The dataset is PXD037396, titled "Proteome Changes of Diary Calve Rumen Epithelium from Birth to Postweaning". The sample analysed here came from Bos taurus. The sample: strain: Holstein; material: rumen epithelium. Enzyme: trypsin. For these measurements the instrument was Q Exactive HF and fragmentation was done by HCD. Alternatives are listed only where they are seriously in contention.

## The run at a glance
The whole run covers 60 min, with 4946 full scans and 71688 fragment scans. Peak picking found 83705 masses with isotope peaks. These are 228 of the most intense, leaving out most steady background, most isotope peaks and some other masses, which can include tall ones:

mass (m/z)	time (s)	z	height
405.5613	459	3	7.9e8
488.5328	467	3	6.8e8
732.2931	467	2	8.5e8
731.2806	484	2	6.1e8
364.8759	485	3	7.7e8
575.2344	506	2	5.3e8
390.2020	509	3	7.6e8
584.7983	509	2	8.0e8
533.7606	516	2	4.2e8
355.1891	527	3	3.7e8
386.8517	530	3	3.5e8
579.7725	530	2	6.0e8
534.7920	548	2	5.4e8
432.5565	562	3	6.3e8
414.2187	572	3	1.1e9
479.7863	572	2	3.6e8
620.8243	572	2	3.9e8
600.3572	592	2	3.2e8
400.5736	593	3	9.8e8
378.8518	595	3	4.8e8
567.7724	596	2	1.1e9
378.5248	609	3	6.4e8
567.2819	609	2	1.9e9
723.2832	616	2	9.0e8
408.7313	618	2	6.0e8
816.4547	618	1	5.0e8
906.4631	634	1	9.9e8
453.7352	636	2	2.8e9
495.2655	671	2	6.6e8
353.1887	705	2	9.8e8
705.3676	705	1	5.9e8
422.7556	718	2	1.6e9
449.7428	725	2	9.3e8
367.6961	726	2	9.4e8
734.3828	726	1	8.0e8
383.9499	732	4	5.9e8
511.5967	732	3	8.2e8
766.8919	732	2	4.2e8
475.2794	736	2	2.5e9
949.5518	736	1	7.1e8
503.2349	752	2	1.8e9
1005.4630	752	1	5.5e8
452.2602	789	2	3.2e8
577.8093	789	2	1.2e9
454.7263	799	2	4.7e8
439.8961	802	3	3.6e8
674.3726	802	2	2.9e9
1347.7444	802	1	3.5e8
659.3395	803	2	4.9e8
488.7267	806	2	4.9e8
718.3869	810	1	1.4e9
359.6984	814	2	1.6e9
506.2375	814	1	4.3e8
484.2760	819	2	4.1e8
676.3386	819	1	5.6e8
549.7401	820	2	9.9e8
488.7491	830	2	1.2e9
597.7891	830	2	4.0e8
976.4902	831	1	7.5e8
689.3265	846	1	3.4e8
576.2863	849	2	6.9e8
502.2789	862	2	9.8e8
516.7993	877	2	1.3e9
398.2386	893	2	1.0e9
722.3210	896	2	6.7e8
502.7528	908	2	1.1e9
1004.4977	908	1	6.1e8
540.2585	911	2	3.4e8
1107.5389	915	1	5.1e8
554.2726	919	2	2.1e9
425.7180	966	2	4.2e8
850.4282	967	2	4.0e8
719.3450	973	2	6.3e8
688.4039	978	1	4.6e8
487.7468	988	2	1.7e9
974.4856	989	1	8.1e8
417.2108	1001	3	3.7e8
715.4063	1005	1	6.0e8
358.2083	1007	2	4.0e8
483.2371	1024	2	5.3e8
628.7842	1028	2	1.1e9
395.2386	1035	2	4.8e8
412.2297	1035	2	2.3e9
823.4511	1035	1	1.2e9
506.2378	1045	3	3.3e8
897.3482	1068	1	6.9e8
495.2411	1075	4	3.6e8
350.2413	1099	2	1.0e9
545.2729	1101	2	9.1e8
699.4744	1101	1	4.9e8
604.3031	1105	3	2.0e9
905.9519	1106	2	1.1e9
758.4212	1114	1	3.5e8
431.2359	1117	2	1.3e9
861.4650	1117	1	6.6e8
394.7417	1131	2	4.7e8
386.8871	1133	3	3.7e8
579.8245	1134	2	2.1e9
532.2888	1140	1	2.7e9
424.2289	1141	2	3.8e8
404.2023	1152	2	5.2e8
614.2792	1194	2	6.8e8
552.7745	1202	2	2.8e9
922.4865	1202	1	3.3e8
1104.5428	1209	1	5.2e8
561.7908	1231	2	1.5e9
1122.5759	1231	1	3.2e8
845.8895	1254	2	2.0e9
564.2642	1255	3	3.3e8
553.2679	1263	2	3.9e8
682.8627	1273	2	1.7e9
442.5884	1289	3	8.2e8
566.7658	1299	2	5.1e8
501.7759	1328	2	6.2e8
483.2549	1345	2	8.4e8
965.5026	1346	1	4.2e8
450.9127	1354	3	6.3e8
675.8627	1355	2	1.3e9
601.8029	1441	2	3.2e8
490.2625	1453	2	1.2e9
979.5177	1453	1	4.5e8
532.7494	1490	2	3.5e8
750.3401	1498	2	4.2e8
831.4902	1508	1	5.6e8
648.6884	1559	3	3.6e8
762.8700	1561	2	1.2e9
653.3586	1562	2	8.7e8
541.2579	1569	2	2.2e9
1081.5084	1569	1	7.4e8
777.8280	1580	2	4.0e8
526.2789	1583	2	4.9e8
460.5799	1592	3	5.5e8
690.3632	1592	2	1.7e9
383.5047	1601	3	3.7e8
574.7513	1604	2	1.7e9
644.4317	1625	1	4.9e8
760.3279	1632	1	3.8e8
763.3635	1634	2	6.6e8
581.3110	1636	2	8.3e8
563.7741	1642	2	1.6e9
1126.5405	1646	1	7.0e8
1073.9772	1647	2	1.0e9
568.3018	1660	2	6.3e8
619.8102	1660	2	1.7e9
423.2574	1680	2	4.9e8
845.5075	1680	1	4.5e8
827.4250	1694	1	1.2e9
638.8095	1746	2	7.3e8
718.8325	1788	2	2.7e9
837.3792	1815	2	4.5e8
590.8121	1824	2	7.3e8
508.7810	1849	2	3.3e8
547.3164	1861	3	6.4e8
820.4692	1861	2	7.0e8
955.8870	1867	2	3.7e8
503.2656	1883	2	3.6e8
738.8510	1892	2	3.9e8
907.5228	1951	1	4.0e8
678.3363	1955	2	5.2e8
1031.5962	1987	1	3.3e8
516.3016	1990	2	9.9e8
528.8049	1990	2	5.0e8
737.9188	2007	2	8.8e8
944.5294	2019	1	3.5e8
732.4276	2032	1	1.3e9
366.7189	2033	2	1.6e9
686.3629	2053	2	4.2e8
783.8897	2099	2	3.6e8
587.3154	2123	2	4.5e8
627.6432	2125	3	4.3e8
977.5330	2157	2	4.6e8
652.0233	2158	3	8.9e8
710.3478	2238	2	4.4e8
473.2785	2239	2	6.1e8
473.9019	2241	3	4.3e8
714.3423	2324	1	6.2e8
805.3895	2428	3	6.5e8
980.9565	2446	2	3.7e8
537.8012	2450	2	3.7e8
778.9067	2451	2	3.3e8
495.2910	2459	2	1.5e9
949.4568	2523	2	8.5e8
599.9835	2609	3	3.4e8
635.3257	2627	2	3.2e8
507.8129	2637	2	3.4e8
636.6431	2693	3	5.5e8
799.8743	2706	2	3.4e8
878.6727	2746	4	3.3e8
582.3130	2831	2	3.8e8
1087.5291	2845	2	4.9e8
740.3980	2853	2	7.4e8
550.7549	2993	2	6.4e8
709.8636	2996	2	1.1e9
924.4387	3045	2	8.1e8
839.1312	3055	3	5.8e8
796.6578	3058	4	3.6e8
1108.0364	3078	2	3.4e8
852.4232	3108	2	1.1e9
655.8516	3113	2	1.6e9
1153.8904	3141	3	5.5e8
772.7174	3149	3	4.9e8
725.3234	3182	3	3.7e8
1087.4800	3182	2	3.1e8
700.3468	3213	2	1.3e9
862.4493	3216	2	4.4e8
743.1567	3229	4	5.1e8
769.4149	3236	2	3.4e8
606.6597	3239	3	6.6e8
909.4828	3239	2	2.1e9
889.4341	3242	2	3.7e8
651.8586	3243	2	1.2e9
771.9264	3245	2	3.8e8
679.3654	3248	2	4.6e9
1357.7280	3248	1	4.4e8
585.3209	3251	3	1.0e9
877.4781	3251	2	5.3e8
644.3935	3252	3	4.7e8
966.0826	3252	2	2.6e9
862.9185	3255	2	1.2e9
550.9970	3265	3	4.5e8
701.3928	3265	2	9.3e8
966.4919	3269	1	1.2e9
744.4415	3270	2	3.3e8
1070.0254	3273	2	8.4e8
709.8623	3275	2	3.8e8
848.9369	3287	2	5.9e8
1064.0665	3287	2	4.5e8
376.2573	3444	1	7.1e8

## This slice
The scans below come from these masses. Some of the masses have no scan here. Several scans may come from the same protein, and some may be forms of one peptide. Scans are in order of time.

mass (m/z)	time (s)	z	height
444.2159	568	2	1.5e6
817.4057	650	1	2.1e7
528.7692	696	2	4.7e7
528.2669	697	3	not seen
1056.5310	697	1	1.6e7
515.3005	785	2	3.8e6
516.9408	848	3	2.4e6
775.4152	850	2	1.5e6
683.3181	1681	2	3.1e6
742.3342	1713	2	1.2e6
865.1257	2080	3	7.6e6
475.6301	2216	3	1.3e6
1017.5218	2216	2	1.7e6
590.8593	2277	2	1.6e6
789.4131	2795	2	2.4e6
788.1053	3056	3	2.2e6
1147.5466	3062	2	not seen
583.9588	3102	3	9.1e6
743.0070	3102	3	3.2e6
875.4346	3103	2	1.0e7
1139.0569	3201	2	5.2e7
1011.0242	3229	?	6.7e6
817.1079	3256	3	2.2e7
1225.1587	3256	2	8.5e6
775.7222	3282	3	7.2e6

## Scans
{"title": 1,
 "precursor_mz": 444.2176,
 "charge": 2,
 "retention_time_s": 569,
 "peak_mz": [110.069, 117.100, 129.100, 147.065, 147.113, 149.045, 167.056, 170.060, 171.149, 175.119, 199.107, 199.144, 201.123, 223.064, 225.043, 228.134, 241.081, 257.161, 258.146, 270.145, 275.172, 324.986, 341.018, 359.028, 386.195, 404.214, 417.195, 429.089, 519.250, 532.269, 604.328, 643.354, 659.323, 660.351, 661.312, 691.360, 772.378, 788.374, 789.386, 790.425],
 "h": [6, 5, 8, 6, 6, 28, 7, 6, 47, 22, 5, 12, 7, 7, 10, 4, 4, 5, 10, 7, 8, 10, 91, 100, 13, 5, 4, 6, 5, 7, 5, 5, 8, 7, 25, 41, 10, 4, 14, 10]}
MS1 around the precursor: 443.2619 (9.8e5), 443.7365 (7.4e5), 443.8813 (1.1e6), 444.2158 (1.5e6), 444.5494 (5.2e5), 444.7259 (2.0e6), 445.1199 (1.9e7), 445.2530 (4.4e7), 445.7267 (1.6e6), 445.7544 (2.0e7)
Putative peptide: VEAFEHR
Confidence: 0.45
Assignments: y1 at 175.119, y5 at 659.323, y6 at 788.374, a2 at 201.123, immonium H at 110.069

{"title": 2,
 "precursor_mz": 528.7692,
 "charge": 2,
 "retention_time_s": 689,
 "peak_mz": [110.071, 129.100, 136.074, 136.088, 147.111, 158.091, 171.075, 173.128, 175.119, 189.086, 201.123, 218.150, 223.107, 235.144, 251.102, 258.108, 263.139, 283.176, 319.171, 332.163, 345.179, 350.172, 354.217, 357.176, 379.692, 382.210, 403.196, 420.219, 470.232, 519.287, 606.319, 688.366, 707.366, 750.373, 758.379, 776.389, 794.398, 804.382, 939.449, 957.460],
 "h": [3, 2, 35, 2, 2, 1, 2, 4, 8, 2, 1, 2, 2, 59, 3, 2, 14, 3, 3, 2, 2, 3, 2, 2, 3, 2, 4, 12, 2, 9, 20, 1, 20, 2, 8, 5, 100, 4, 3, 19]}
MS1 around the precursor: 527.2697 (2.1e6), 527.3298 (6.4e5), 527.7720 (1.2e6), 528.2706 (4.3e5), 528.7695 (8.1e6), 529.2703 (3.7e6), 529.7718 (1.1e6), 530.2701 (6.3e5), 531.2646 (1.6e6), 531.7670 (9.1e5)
Putative peptide: VYSTSVTGSR
Confidence: 0.99
Assignments: y1 at 175.119, y3 at 319.171, y4 at 420.219, y5 at 519.287, y6 at 606.319, y7 at 707.366, y8 at 794.398, y9 at 957.460, b2 at 263.139, b3 at 350.172, y1-NH3 at 158.091, y4-NH3 at 403.196, y7-H2O++ at 345.179, y8-H2O at 776.389, y9-H2O at 939.449, y9-H2O++ at 470.232, b3-H2O at 332.163, a2 at 235.144, internal ST-H2O at 171.075, internal VT-CO at 173.128, internal ST at 189.086, internal VT at 201.123, internal YS-CO at 223.107, internal YS at 251.102, immonium Y at 136.074

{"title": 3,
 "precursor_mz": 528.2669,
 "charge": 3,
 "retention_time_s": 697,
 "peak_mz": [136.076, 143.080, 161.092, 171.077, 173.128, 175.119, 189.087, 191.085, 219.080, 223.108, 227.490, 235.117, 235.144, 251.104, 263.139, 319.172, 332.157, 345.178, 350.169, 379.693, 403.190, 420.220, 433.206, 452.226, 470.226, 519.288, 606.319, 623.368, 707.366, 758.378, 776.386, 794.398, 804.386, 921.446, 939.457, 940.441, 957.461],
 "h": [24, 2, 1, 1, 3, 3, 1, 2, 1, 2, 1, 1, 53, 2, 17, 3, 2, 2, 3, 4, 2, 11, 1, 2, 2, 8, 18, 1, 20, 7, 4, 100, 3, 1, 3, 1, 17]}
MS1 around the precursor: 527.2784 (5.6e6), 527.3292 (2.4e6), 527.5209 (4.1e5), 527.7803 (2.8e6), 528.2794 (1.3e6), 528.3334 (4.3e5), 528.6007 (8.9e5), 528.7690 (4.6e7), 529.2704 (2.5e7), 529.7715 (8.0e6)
Putative peptide: unassigned

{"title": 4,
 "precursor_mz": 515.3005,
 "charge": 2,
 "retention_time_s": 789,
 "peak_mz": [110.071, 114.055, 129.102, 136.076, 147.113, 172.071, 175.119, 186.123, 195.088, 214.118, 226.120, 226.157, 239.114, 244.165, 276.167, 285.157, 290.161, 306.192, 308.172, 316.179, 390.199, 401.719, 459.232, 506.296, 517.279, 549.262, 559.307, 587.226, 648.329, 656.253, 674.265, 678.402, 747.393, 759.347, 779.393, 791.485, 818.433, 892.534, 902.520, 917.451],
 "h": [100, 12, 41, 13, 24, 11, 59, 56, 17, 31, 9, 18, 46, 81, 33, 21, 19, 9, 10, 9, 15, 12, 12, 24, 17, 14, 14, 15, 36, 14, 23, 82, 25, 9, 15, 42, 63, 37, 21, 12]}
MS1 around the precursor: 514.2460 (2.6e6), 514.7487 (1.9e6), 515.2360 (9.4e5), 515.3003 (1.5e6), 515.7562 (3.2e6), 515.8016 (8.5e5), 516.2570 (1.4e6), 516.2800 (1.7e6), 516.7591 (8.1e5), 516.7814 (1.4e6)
Putative peptide: HTLPLVGHR
Confidence: 0.99
Assignments: y1 at 175.119, y6 at 678.402, y7 at 791.485, y8 at 892.534, b2 at 239.114, precursor-H2O++ at 506.296, immonium H at 110.071

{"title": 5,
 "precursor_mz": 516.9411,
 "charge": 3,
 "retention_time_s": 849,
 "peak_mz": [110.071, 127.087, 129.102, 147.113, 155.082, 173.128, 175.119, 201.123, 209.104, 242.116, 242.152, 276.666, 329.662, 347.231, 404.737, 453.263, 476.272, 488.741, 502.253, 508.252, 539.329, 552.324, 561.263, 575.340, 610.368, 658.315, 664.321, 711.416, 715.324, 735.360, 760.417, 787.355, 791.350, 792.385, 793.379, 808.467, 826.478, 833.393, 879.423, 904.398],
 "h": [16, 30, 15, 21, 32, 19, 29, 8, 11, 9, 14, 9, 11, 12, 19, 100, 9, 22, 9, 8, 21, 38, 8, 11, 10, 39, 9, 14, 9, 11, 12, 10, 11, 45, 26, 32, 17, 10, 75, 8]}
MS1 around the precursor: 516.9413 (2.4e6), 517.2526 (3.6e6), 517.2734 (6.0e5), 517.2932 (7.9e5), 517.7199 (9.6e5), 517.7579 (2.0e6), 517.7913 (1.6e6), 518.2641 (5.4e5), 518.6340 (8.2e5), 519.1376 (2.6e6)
Putative peptide: VARPQPLEPEEQR
Confidence: 0.90
Assignments: y1 at 175.119, y4 at 561.263, y5 at 658.315, y5++ at 329.662, y6 at 787.355, b5 at 552.324, b5++ at 276.666
Probable co-eluting peptide: GPSGC[Carbamidomethyl]VESLK, 2+, precursor 517.25. Ions: y1 at 147.113, b2 at 155.082, y3 at 347.231, y4 at 476.272, y5 at 575.340, y8 at 879.423

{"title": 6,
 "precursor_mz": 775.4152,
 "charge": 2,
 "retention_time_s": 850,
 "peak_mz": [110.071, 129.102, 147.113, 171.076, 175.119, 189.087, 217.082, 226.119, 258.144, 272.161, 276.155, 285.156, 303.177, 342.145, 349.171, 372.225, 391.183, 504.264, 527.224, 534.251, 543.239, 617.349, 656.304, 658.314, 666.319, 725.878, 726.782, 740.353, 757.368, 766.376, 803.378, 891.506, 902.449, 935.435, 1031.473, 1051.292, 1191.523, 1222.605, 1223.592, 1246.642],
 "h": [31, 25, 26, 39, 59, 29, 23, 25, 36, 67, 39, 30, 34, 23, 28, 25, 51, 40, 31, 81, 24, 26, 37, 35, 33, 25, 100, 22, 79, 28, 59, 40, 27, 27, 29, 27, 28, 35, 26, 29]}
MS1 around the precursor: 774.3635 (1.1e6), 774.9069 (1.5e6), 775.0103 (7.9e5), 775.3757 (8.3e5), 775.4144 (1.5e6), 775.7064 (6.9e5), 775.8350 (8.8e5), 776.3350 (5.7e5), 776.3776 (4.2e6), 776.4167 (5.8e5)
Putative peptide: VARPQPLEPEEQR with an M+1 precursor
Confidence: 0.70
Assignments: y1 at 175.119, y2 at 303.177, y5 at 658.314, y10 at 1222.605, b8 at 891.506, b11 at 1246.642

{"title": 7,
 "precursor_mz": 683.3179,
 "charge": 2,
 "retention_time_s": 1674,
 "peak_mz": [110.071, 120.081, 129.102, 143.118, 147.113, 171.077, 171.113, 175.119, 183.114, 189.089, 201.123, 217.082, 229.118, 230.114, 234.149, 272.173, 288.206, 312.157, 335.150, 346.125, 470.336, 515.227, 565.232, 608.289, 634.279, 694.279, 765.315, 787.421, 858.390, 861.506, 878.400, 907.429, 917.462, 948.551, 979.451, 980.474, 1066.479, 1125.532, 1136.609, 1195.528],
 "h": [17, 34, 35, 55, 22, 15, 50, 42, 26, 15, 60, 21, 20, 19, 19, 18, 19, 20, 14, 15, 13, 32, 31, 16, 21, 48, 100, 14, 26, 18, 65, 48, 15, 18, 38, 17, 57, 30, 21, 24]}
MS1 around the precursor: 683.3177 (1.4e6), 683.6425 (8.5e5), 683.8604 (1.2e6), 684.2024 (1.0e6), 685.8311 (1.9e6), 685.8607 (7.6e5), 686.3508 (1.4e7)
Putative peptide: TDEIGEIC[Carbamidomethyl]VSSR
Confidence: 0.75
Assignments: y1 at 175.119, y5 at 608.289, y8 at 907.429, b2 at 217.082, b3 at 346.125, a2 at 189.089

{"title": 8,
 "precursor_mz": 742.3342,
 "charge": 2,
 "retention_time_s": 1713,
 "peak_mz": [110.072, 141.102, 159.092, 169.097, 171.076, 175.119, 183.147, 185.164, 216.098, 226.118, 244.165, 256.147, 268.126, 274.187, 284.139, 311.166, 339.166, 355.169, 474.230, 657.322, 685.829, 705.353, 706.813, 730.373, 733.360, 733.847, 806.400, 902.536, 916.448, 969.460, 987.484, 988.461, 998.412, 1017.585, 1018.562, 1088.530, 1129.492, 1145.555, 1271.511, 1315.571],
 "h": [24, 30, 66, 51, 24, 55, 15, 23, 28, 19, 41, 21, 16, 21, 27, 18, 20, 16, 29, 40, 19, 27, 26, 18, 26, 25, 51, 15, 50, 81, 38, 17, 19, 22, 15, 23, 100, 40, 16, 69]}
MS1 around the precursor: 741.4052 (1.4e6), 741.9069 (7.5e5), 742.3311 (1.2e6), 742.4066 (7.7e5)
Putative peptide: APWC[Carbamidomethyl]YTTNSEVR
Confidence: 0.99
Assignments: y1 at 175.119, y2 at 274.187, y6 at 705.353, y7 at 806.400, y8 at 969.460, y9 at 1129.492, y10 at 1315.571, y11++ at 706.813, b2 at 169.097, a2 at 141.102, internal TN at 216.098, internal PW at 284.139, immonium W at 159.092

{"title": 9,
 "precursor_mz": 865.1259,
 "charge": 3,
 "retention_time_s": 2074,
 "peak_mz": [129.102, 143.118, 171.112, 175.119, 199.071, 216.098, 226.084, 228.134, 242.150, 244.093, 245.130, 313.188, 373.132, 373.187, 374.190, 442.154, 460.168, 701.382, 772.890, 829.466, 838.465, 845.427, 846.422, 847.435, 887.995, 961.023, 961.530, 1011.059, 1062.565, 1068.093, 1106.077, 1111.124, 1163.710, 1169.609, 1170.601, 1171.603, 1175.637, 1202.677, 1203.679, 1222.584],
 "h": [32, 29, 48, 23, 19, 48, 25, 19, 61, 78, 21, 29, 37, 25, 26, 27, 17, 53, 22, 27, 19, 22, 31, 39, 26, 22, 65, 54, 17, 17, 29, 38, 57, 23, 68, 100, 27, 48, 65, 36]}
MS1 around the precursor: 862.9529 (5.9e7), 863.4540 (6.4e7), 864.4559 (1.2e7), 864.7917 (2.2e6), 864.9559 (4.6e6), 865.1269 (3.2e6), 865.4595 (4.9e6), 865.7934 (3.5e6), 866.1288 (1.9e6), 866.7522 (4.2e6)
Putative peptide: NEESLVFVQ[Deamidated]TDKPIYKPEQTVK
Confidence: 0.70
Assignments: y6 at 701.382, y7 at 829.466, y10 at 1202.677, y14++ at 838.465, y15++ at 887.995, y16++ at 961.530, y17++ at 1011.059, y19++ at 1111.124, y20++ at 1175.637, b2 at 244.093, b3 at 373.132, b4 at 460.168, y1-H2O at 129.102, b2-H2O at 226.084, b4-H2O at 442.154, a2 at 216.098, y10 isotope at 1203.679

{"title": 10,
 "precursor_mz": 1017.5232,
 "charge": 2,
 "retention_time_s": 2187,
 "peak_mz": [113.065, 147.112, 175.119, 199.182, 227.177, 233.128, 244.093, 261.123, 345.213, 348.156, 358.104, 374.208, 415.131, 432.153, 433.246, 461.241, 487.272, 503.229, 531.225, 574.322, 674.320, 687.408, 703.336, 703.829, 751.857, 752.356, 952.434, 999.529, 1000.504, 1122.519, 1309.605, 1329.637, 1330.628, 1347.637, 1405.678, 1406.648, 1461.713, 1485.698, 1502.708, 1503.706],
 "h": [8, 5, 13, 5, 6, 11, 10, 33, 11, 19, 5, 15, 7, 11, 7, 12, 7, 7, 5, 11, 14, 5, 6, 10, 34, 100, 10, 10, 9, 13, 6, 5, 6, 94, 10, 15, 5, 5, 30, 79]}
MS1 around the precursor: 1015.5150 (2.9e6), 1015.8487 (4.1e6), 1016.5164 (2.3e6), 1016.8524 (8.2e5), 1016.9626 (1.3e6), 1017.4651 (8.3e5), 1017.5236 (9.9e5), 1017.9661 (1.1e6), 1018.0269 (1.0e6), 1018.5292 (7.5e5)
Putative peptide: LLSPYIPQTQETDSSVQK
Confidence: 0.90
Assignments: y1 at 147.112, y10 at 1122.519, y12 at 1347.637, y12++ at 674.320, b2 at 227.177, b5 at 574.322, b6 at 687.408, y12-H2O at 1329.637, a2 at 199.182, internal SPY at 348.156, internal PYI at 374.208, internal LSPY at 461.241
Probable co-eluting peptide: QDMGVPPGEAVGC[Carbamidomethyl]FTPQSR, 2+, precursor 1016.96. Ions: y1 at 175.119, b2 at 244.093, b4 at 432.153, b5 at 531.225, y8 at 952.434, y14 at 1502.708

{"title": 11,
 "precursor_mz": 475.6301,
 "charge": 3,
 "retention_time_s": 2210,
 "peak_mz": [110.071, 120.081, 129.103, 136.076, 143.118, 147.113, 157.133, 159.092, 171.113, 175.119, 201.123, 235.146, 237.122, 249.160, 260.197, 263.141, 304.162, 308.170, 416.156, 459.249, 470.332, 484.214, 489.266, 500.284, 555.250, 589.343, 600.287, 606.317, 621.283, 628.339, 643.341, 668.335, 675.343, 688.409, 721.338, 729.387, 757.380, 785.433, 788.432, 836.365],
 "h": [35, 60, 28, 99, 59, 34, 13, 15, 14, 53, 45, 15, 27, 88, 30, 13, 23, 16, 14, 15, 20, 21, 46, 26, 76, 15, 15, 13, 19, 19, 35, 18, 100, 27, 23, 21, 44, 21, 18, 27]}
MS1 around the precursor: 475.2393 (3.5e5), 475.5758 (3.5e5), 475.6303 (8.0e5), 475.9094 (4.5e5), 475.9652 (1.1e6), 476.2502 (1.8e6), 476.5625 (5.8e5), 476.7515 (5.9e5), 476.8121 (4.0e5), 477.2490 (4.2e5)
Putative peptide: GIGIHHGGLLPILK
Confidence: 0.90
Assignments: y1 at 147.113, y2 at 260.197, y4 at 470.332, b2 at 171.113, b6++ at 308.170, b8 at 729.387, y1-H2O at 129.103, a2 at 143.118, immonium H at 110.071

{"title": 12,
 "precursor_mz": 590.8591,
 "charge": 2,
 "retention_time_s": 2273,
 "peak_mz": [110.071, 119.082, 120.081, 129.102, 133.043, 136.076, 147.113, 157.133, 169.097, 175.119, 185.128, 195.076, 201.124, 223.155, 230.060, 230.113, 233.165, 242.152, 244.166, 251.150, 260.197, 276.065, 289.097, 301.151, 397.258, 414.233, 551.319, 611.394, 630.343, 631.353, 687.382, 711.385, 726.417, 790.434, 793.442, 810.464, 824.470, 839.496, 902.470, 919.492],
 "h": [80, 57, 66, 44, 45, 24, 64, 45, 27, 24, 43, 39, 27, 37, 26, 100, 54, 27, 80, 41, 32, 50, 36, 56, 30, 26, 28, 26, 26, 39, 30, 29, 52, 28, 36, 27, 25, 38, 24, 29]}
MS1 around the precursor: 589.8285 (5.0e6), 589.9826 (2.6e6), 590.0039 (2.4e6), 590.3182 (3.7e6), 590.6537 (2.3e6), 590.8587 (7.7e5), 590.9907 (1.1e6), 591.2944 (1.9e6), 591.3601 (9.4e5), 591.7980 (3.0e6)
Putative peptide: HLSM[Oxidation]LILLPK
Confidence: 0.99
Assignments: y1 at 147.113, y2 at 244.166, b2 at 251.150, b6 at 711.385, b7 at 824.470, y1-H2O at 129.102, a2 at 223.155, immonium H at 110.071
Probable co-eluting peptide: TQAIVC[Carbamidomethyl]QQLDLTHLK, 3+, precursor 589.98. Ions: b2 at 230.113, y2 at 260.197, b3 at 301.151, y3 at 397.258, b4 at 414.233, y6 at 726.417, y7 at 839.496

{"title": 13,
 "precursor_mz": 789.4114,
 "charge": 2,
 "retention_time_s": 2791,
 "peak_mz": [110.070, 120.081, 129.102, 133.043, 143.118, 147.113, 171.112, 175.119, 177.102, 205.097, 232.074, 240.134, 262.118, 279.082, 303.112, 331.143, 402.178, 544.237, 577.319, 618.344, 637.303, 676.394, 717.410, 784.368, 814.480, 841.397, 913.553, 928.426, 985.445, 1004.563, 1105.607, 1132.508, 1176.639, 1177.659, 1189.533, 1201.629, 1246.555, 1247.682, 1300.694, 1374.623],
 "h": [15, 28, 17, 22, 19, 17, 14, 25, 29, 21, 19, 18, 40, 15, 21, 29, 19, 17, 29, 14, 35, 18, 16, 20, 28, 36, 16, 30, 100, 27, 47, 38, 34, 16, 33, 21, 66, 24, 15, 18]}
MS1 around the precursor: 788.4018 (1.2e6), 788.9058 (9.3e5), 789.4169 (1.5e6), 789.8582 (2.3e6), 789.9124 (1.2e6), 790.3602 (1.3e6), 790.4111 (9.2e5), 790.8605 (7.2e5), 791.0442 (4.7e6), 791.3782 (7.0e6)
Putative peptide: AVC[Carbamidomethyl]AATSQLVSELTK
Confidence: 0.99
Assignments: y1 at 147.113, y5 at 577.319, y6 at 676.394, y9 at 1004.563, y10 at 1105.607, y11 at 1176.639, y12 at 1247.682, b2 at 171.112, b3 at 331.143, b4 at 402.178, y1-H2O at 129.102, a2 at 143.118, internal C[Carbamidomethyl]AA at 303.112, immonium C(cam) at 133.043

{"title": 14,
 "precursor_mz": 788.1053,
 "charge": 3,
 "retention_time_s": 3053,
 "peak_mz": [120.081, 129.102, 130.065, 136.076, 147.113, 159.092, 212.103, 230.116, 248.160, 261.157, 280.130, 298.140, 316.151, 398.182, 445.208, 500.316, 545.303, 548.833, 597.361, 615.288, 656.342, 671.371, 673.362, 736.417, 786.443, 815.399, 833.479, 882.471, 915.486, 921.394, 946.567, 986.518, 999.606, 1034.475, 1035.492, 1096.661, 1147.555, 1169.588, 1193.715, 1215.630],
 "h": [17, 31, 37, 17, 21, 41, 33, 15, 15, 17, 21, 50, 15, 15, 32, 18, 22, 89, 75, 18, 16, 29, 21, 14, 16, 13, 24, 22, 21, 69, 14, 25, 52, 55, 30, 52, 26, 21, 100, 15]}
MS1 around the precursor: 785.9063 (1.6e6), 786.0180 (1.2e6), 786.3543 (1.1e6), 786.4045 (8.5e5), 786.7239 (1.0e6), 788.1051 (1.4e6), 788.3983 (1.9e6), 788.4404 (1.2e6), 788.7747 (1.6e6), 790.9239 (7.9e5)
Putative peptide: VKEVSQPNWTPPPEVTLVLTK
Confidence: 0.90
Assignments: y1 at 147.113, y2 at 248.160, y9 at 999.606, y10 at 1096.661, y10++ at 548.833, y11 at 1193.715, y11++ at 597.361, b6 at 671.371, b8 at 882.471, b10 at 1169.588, y1-H2O at 129.102, internal PN at 212.103, internal EVS-H2O at 298.140, internal EVS at 316.151, internal PNW at 398.182, immonium W at 159.092
Probable co-eluting peptide: ERDVYEELLTQAEIQGNINK, 3+, precursor 788.06. Ions: y2 at 261.157, y5 at 545.303, y6 at 673.362, y7 at 786.443, y8 at 915.486, b7 at 921.394, b8 at 1034.475, b9 at 1147.555, y11 at 1215.630

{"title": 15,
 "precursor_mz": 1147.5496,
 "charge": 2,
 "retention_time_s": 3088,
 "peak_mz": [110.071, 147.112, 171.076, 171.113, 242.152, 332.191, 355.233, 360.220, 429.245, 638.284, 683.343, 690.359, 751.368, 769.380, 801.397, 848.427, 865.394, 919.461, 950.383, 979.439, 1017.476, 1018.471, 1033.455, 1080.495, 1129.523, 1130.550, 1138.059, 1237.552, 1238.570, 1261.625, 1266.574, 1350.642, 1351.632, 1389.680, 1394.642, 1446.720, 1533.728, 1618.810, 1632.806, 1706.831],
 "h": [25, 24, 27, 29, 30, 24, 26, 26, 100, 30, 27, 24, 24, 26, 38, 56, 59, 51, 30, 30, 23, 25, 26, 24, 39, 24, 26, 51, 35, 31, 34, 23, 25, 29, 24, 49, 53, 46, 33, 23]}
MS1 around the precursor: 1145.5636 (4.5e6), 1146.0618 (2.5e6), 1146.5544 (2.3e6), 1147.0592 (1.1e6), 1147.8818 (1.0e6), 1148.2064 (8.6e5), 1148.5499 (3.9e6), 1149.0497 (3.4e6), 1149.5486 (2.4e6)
Putative peptide: QLNSETLLQWTNPSMM[Oxidation]ANAK with an M+1 precursor
Confidence: 0.35
Close rivals: QLNSETLLQWTNPSM[Oxidation]MANAK with an M+1 precursor [0.35]; QLN[Deamidated]SETLLQWTNPSM[Oxidation]MANAK [0.10]; QLNSETLLQWTNP[Oxidation]SMMANAK with an M+1 precursor [0.05]
Assignments (best match): y1 at 147.112, y3 at 332.191, y8 at 865.394, y9 at 979.439, y10 at 1080.495, y11 at 1266.574, y12 at 1394.642, b2 at 242.152, y8-CH4SO at 801.397, y18-H2O++ at 1017.476, b7-NH3 at 769.380, precursor-H2O++ at 1138.059, internal LLQ at 355.233

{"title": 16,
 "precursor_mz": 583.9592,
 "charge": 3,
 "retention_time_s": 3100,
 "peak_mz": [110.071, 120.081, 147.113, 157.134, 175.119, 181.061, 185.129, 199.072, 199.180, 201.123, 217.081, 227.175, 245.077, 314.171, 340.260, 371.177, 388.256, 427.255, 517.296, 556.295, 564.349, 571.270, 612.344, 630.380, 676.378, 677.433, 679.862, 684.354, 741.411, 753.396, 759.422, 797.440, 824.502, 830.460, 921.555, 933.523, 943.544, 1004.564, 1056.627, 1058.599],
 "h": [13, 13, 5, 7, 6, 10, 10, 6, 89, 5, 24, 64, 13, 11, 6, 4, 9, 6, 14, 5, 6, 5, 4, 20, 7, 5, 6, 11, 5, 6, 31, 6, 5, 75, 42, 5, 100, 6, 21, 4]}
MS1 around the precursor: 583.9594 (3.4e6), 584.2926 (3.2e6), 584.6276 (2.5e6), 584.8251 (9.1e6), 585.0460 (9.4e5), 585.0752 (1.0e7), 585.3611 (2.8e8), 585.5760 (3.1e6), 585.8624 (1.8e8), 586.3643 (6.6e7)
Putative peptide: DEFNADHPFIYIIR
Confidence: 0.99
Assignments: y1 at 175.119, y4 at 564.349, y5 at 677.433, y6 at 824.502, y7 at 921.555, y11++ at 679.862, y12++ at 753.396, b2 at 245.077, a2 at 217.081, immonium H at 110.071, immonium F at 120.081

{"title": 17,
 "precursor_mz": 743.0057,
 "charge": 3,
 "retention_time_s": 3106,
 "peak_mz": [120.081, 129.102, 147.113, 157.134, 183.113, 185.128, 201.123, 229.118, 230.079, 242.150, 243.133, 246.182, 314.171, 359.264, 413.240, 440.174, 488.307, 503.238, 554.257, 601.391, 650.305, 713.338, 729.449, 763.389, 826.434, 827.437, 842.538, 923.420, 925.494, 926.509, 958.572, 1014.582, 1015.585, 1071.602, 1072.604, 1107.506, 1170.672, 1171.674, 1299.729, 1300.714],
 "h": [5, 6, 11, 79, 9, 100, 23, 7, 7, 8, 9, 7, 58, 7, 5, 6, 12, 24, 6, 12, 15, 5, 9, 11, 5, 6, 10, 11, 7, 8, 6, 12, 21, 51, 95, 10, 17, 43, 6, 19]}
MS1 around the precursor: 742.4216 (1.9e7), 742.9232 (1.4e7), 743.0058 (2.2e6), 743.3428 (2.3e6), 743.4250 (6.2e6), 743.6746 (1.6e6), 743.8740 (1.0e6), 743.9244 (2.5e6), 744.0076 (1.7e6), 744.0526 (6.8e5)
Putative peptide: no reliable match
Some peaks fit a peptide that may have been co-isolated: ALEVGGDLQLELVK, 2+, precursor 742.42. Ions: y1 at 147.113, b2 at 185.128, y2 at 246.182, b3 at 314.171, y3 at 359.264, b4 at 413.240, y4 at 488.307, y5 at 601.391, y6 at 729.449, y7 at 842.538, y9 at 1014.582, y10 at 1071.602, y11 at 1170.672

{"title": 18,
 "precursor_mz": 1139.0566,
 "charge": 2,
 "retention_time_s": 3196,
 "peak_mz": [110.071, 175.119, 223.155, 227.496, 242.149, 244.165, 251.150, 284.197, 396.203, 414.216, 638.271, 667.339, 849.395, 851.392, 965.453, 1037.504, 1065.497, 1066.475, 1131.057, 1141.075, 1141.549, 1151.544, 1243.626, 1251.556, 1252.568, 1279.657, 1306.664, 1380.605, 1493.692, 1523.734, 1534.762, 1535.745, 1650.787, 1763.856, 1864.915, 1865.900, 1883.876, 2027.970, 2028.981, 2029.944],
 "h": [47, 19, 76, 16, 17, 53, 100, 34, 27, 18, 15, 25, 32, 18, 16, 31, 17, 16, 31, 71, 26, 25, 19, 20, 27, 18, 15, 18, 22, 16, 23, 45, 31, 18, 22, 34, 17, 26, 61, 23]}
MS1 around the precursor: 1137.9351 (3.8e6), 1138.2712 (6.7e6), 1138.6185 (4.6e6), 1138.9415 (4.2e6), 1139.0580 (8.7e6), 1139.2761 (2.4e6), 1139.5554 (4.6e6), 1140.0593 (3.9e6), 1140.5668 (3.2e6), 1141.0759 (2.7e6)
Putative peptide: QLNSETLLQWTNPSMMANAK
Confidence: 0.60
Assignments: y8 at 849.395, b2 at 242.149

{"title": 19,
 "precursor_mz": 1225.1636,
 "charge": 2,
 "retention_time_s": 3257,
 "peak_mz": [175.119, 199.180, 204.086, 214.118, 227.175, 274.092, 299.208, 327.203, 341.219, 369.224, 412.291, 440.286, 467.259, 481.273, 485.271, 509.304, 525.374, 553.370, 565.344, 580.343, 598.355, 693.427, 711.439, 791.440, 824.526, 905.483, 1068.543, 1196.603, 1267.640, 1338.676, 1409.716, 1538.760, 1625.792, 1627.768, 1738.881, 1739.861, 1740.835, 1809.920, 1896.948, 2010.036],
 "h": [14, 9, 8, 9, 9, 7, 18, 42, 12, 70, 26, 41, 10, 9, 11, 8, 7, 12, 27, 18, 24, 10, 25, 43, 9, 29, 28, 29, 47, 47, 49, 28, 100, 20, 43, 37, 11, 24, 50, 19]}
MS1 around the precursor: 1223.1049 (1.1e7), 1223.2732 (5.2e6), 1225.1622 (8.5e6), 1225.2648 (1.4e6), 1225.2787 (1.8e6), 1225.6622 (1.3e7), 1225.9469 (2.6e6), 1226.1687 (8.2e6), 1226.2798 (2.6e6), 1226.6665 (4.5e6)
Putative peptide: ILGGVISAISEAAAQYNPEPVPPR
Confidence: 0.99
Assignments: y1 at 175.119, y3 at 369.224, y5 at 565.344, y7 at 791.440, y8 at 905.483, y9 at 1068.543, y10 at 1196.603, y11 at 1267.640, y12 at 1338.676, y13 at 1409.716, y14 at 1538.760, y15 at 1625.792, y16 at 1738.881, y17 at 1809.920, y18 at 1896.948, y19 at 2010.036, b2 at 227.175, b4 at 341.219, b5 at 440.286, b6 at 553.370, b8 at 711.439, b9 at 824.526, b8-H2O at 693.427, a2 at 199.180, a5 at 412.291, a6 at 525.374, internal GGV at 214.118, internal LGGV at 327.203

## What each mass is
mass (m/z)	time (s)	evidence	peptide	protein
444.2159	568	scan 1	VEAFEHR (only a guess)	MTREX, if the peptide is right
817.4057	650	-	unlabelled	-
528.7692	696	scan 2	VYSTSVTGSR	SH3BGRL3
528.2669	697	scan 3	unlabelled	-
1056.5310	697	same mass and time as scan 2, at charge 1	VYSTSVTGSR	SH3BGRL3
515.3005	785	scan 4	HTLPLVGHR	PDIA4
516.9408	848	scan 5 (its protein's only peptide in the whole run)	VARPQPLEPEEQR	DDRGK1 (rests on one peptide)
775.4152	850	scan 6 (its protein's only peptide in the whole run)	VARPQPLEPEEQR with an M+1 precursor (uncertain)	DDRGK1, if the peptide is right (rests on one peptide)
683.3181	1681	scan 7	TDEIGEIC[Carbamidomethyl]VSSR (uncertain)	DIP2B, if the peptide is right
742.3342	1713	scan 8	APWC[Carbamidomethyl]YTTNSEVR	PLG
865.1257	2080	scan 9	NEESLVFVQ[Deamidated]TDKPIYKPEQTVK (uncertain)	A2M, if the peptide is right
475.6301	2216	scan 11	GIGIHHGGLLPILK	MTREX
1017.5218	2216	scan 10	LLSPYIPQTQETDSSVQK	DIP2B
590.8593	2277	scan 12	HLSM[Oxidation]LILLPK	SERPINB5
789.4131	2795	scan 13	AVC[Carbamidomethyl]AATSQLVSELTK	DIAPH1 protein (A0ABI0P1R2)
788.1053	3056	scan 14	VKEVSQPNWTPPPEVTLVLTK	PDIA4
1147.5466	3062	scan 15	QLNSETLLQWTNPSMM[Oxidation]ANAK with an M+1 precursor (modification uncertain)	SERPINB5
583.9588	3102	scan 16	DEFNADHPFIYIIR	SERPINB5
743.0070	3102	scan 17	unlabelled	-
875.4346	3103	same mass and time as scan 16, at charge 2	DEFNADHPFIYIIR	SERPINB5
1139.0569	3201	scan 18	QLNSETLLQWTNPSMMANAK (uncertain)	SERPINB5, if the peptide is right
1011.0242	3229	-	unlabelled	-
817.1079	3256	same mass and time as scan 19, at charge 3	ILGGVISAISEAAAQYNPEPVPPR	CAPNS1
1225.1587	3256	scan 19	ILGGVISAISEAAAQYNPEPVPPR	CAPNS1
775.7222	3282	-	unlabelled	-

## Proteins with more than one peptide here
- Scans 4 and 14: 2 peptides of Protein disulfide-isomerase A4 (PDIA4, Q29RV1). These scans cover residues 163-183 and 391-399 of its 643 residues.
- Scans 12, 15 and 16: 3 peptides of Serpin B5 (SERPINB5, A0A3Q1NF64). These scans cover residues 269-278, 293-312 and 390-403 of its 419 residues. Scan 18 may belong here too.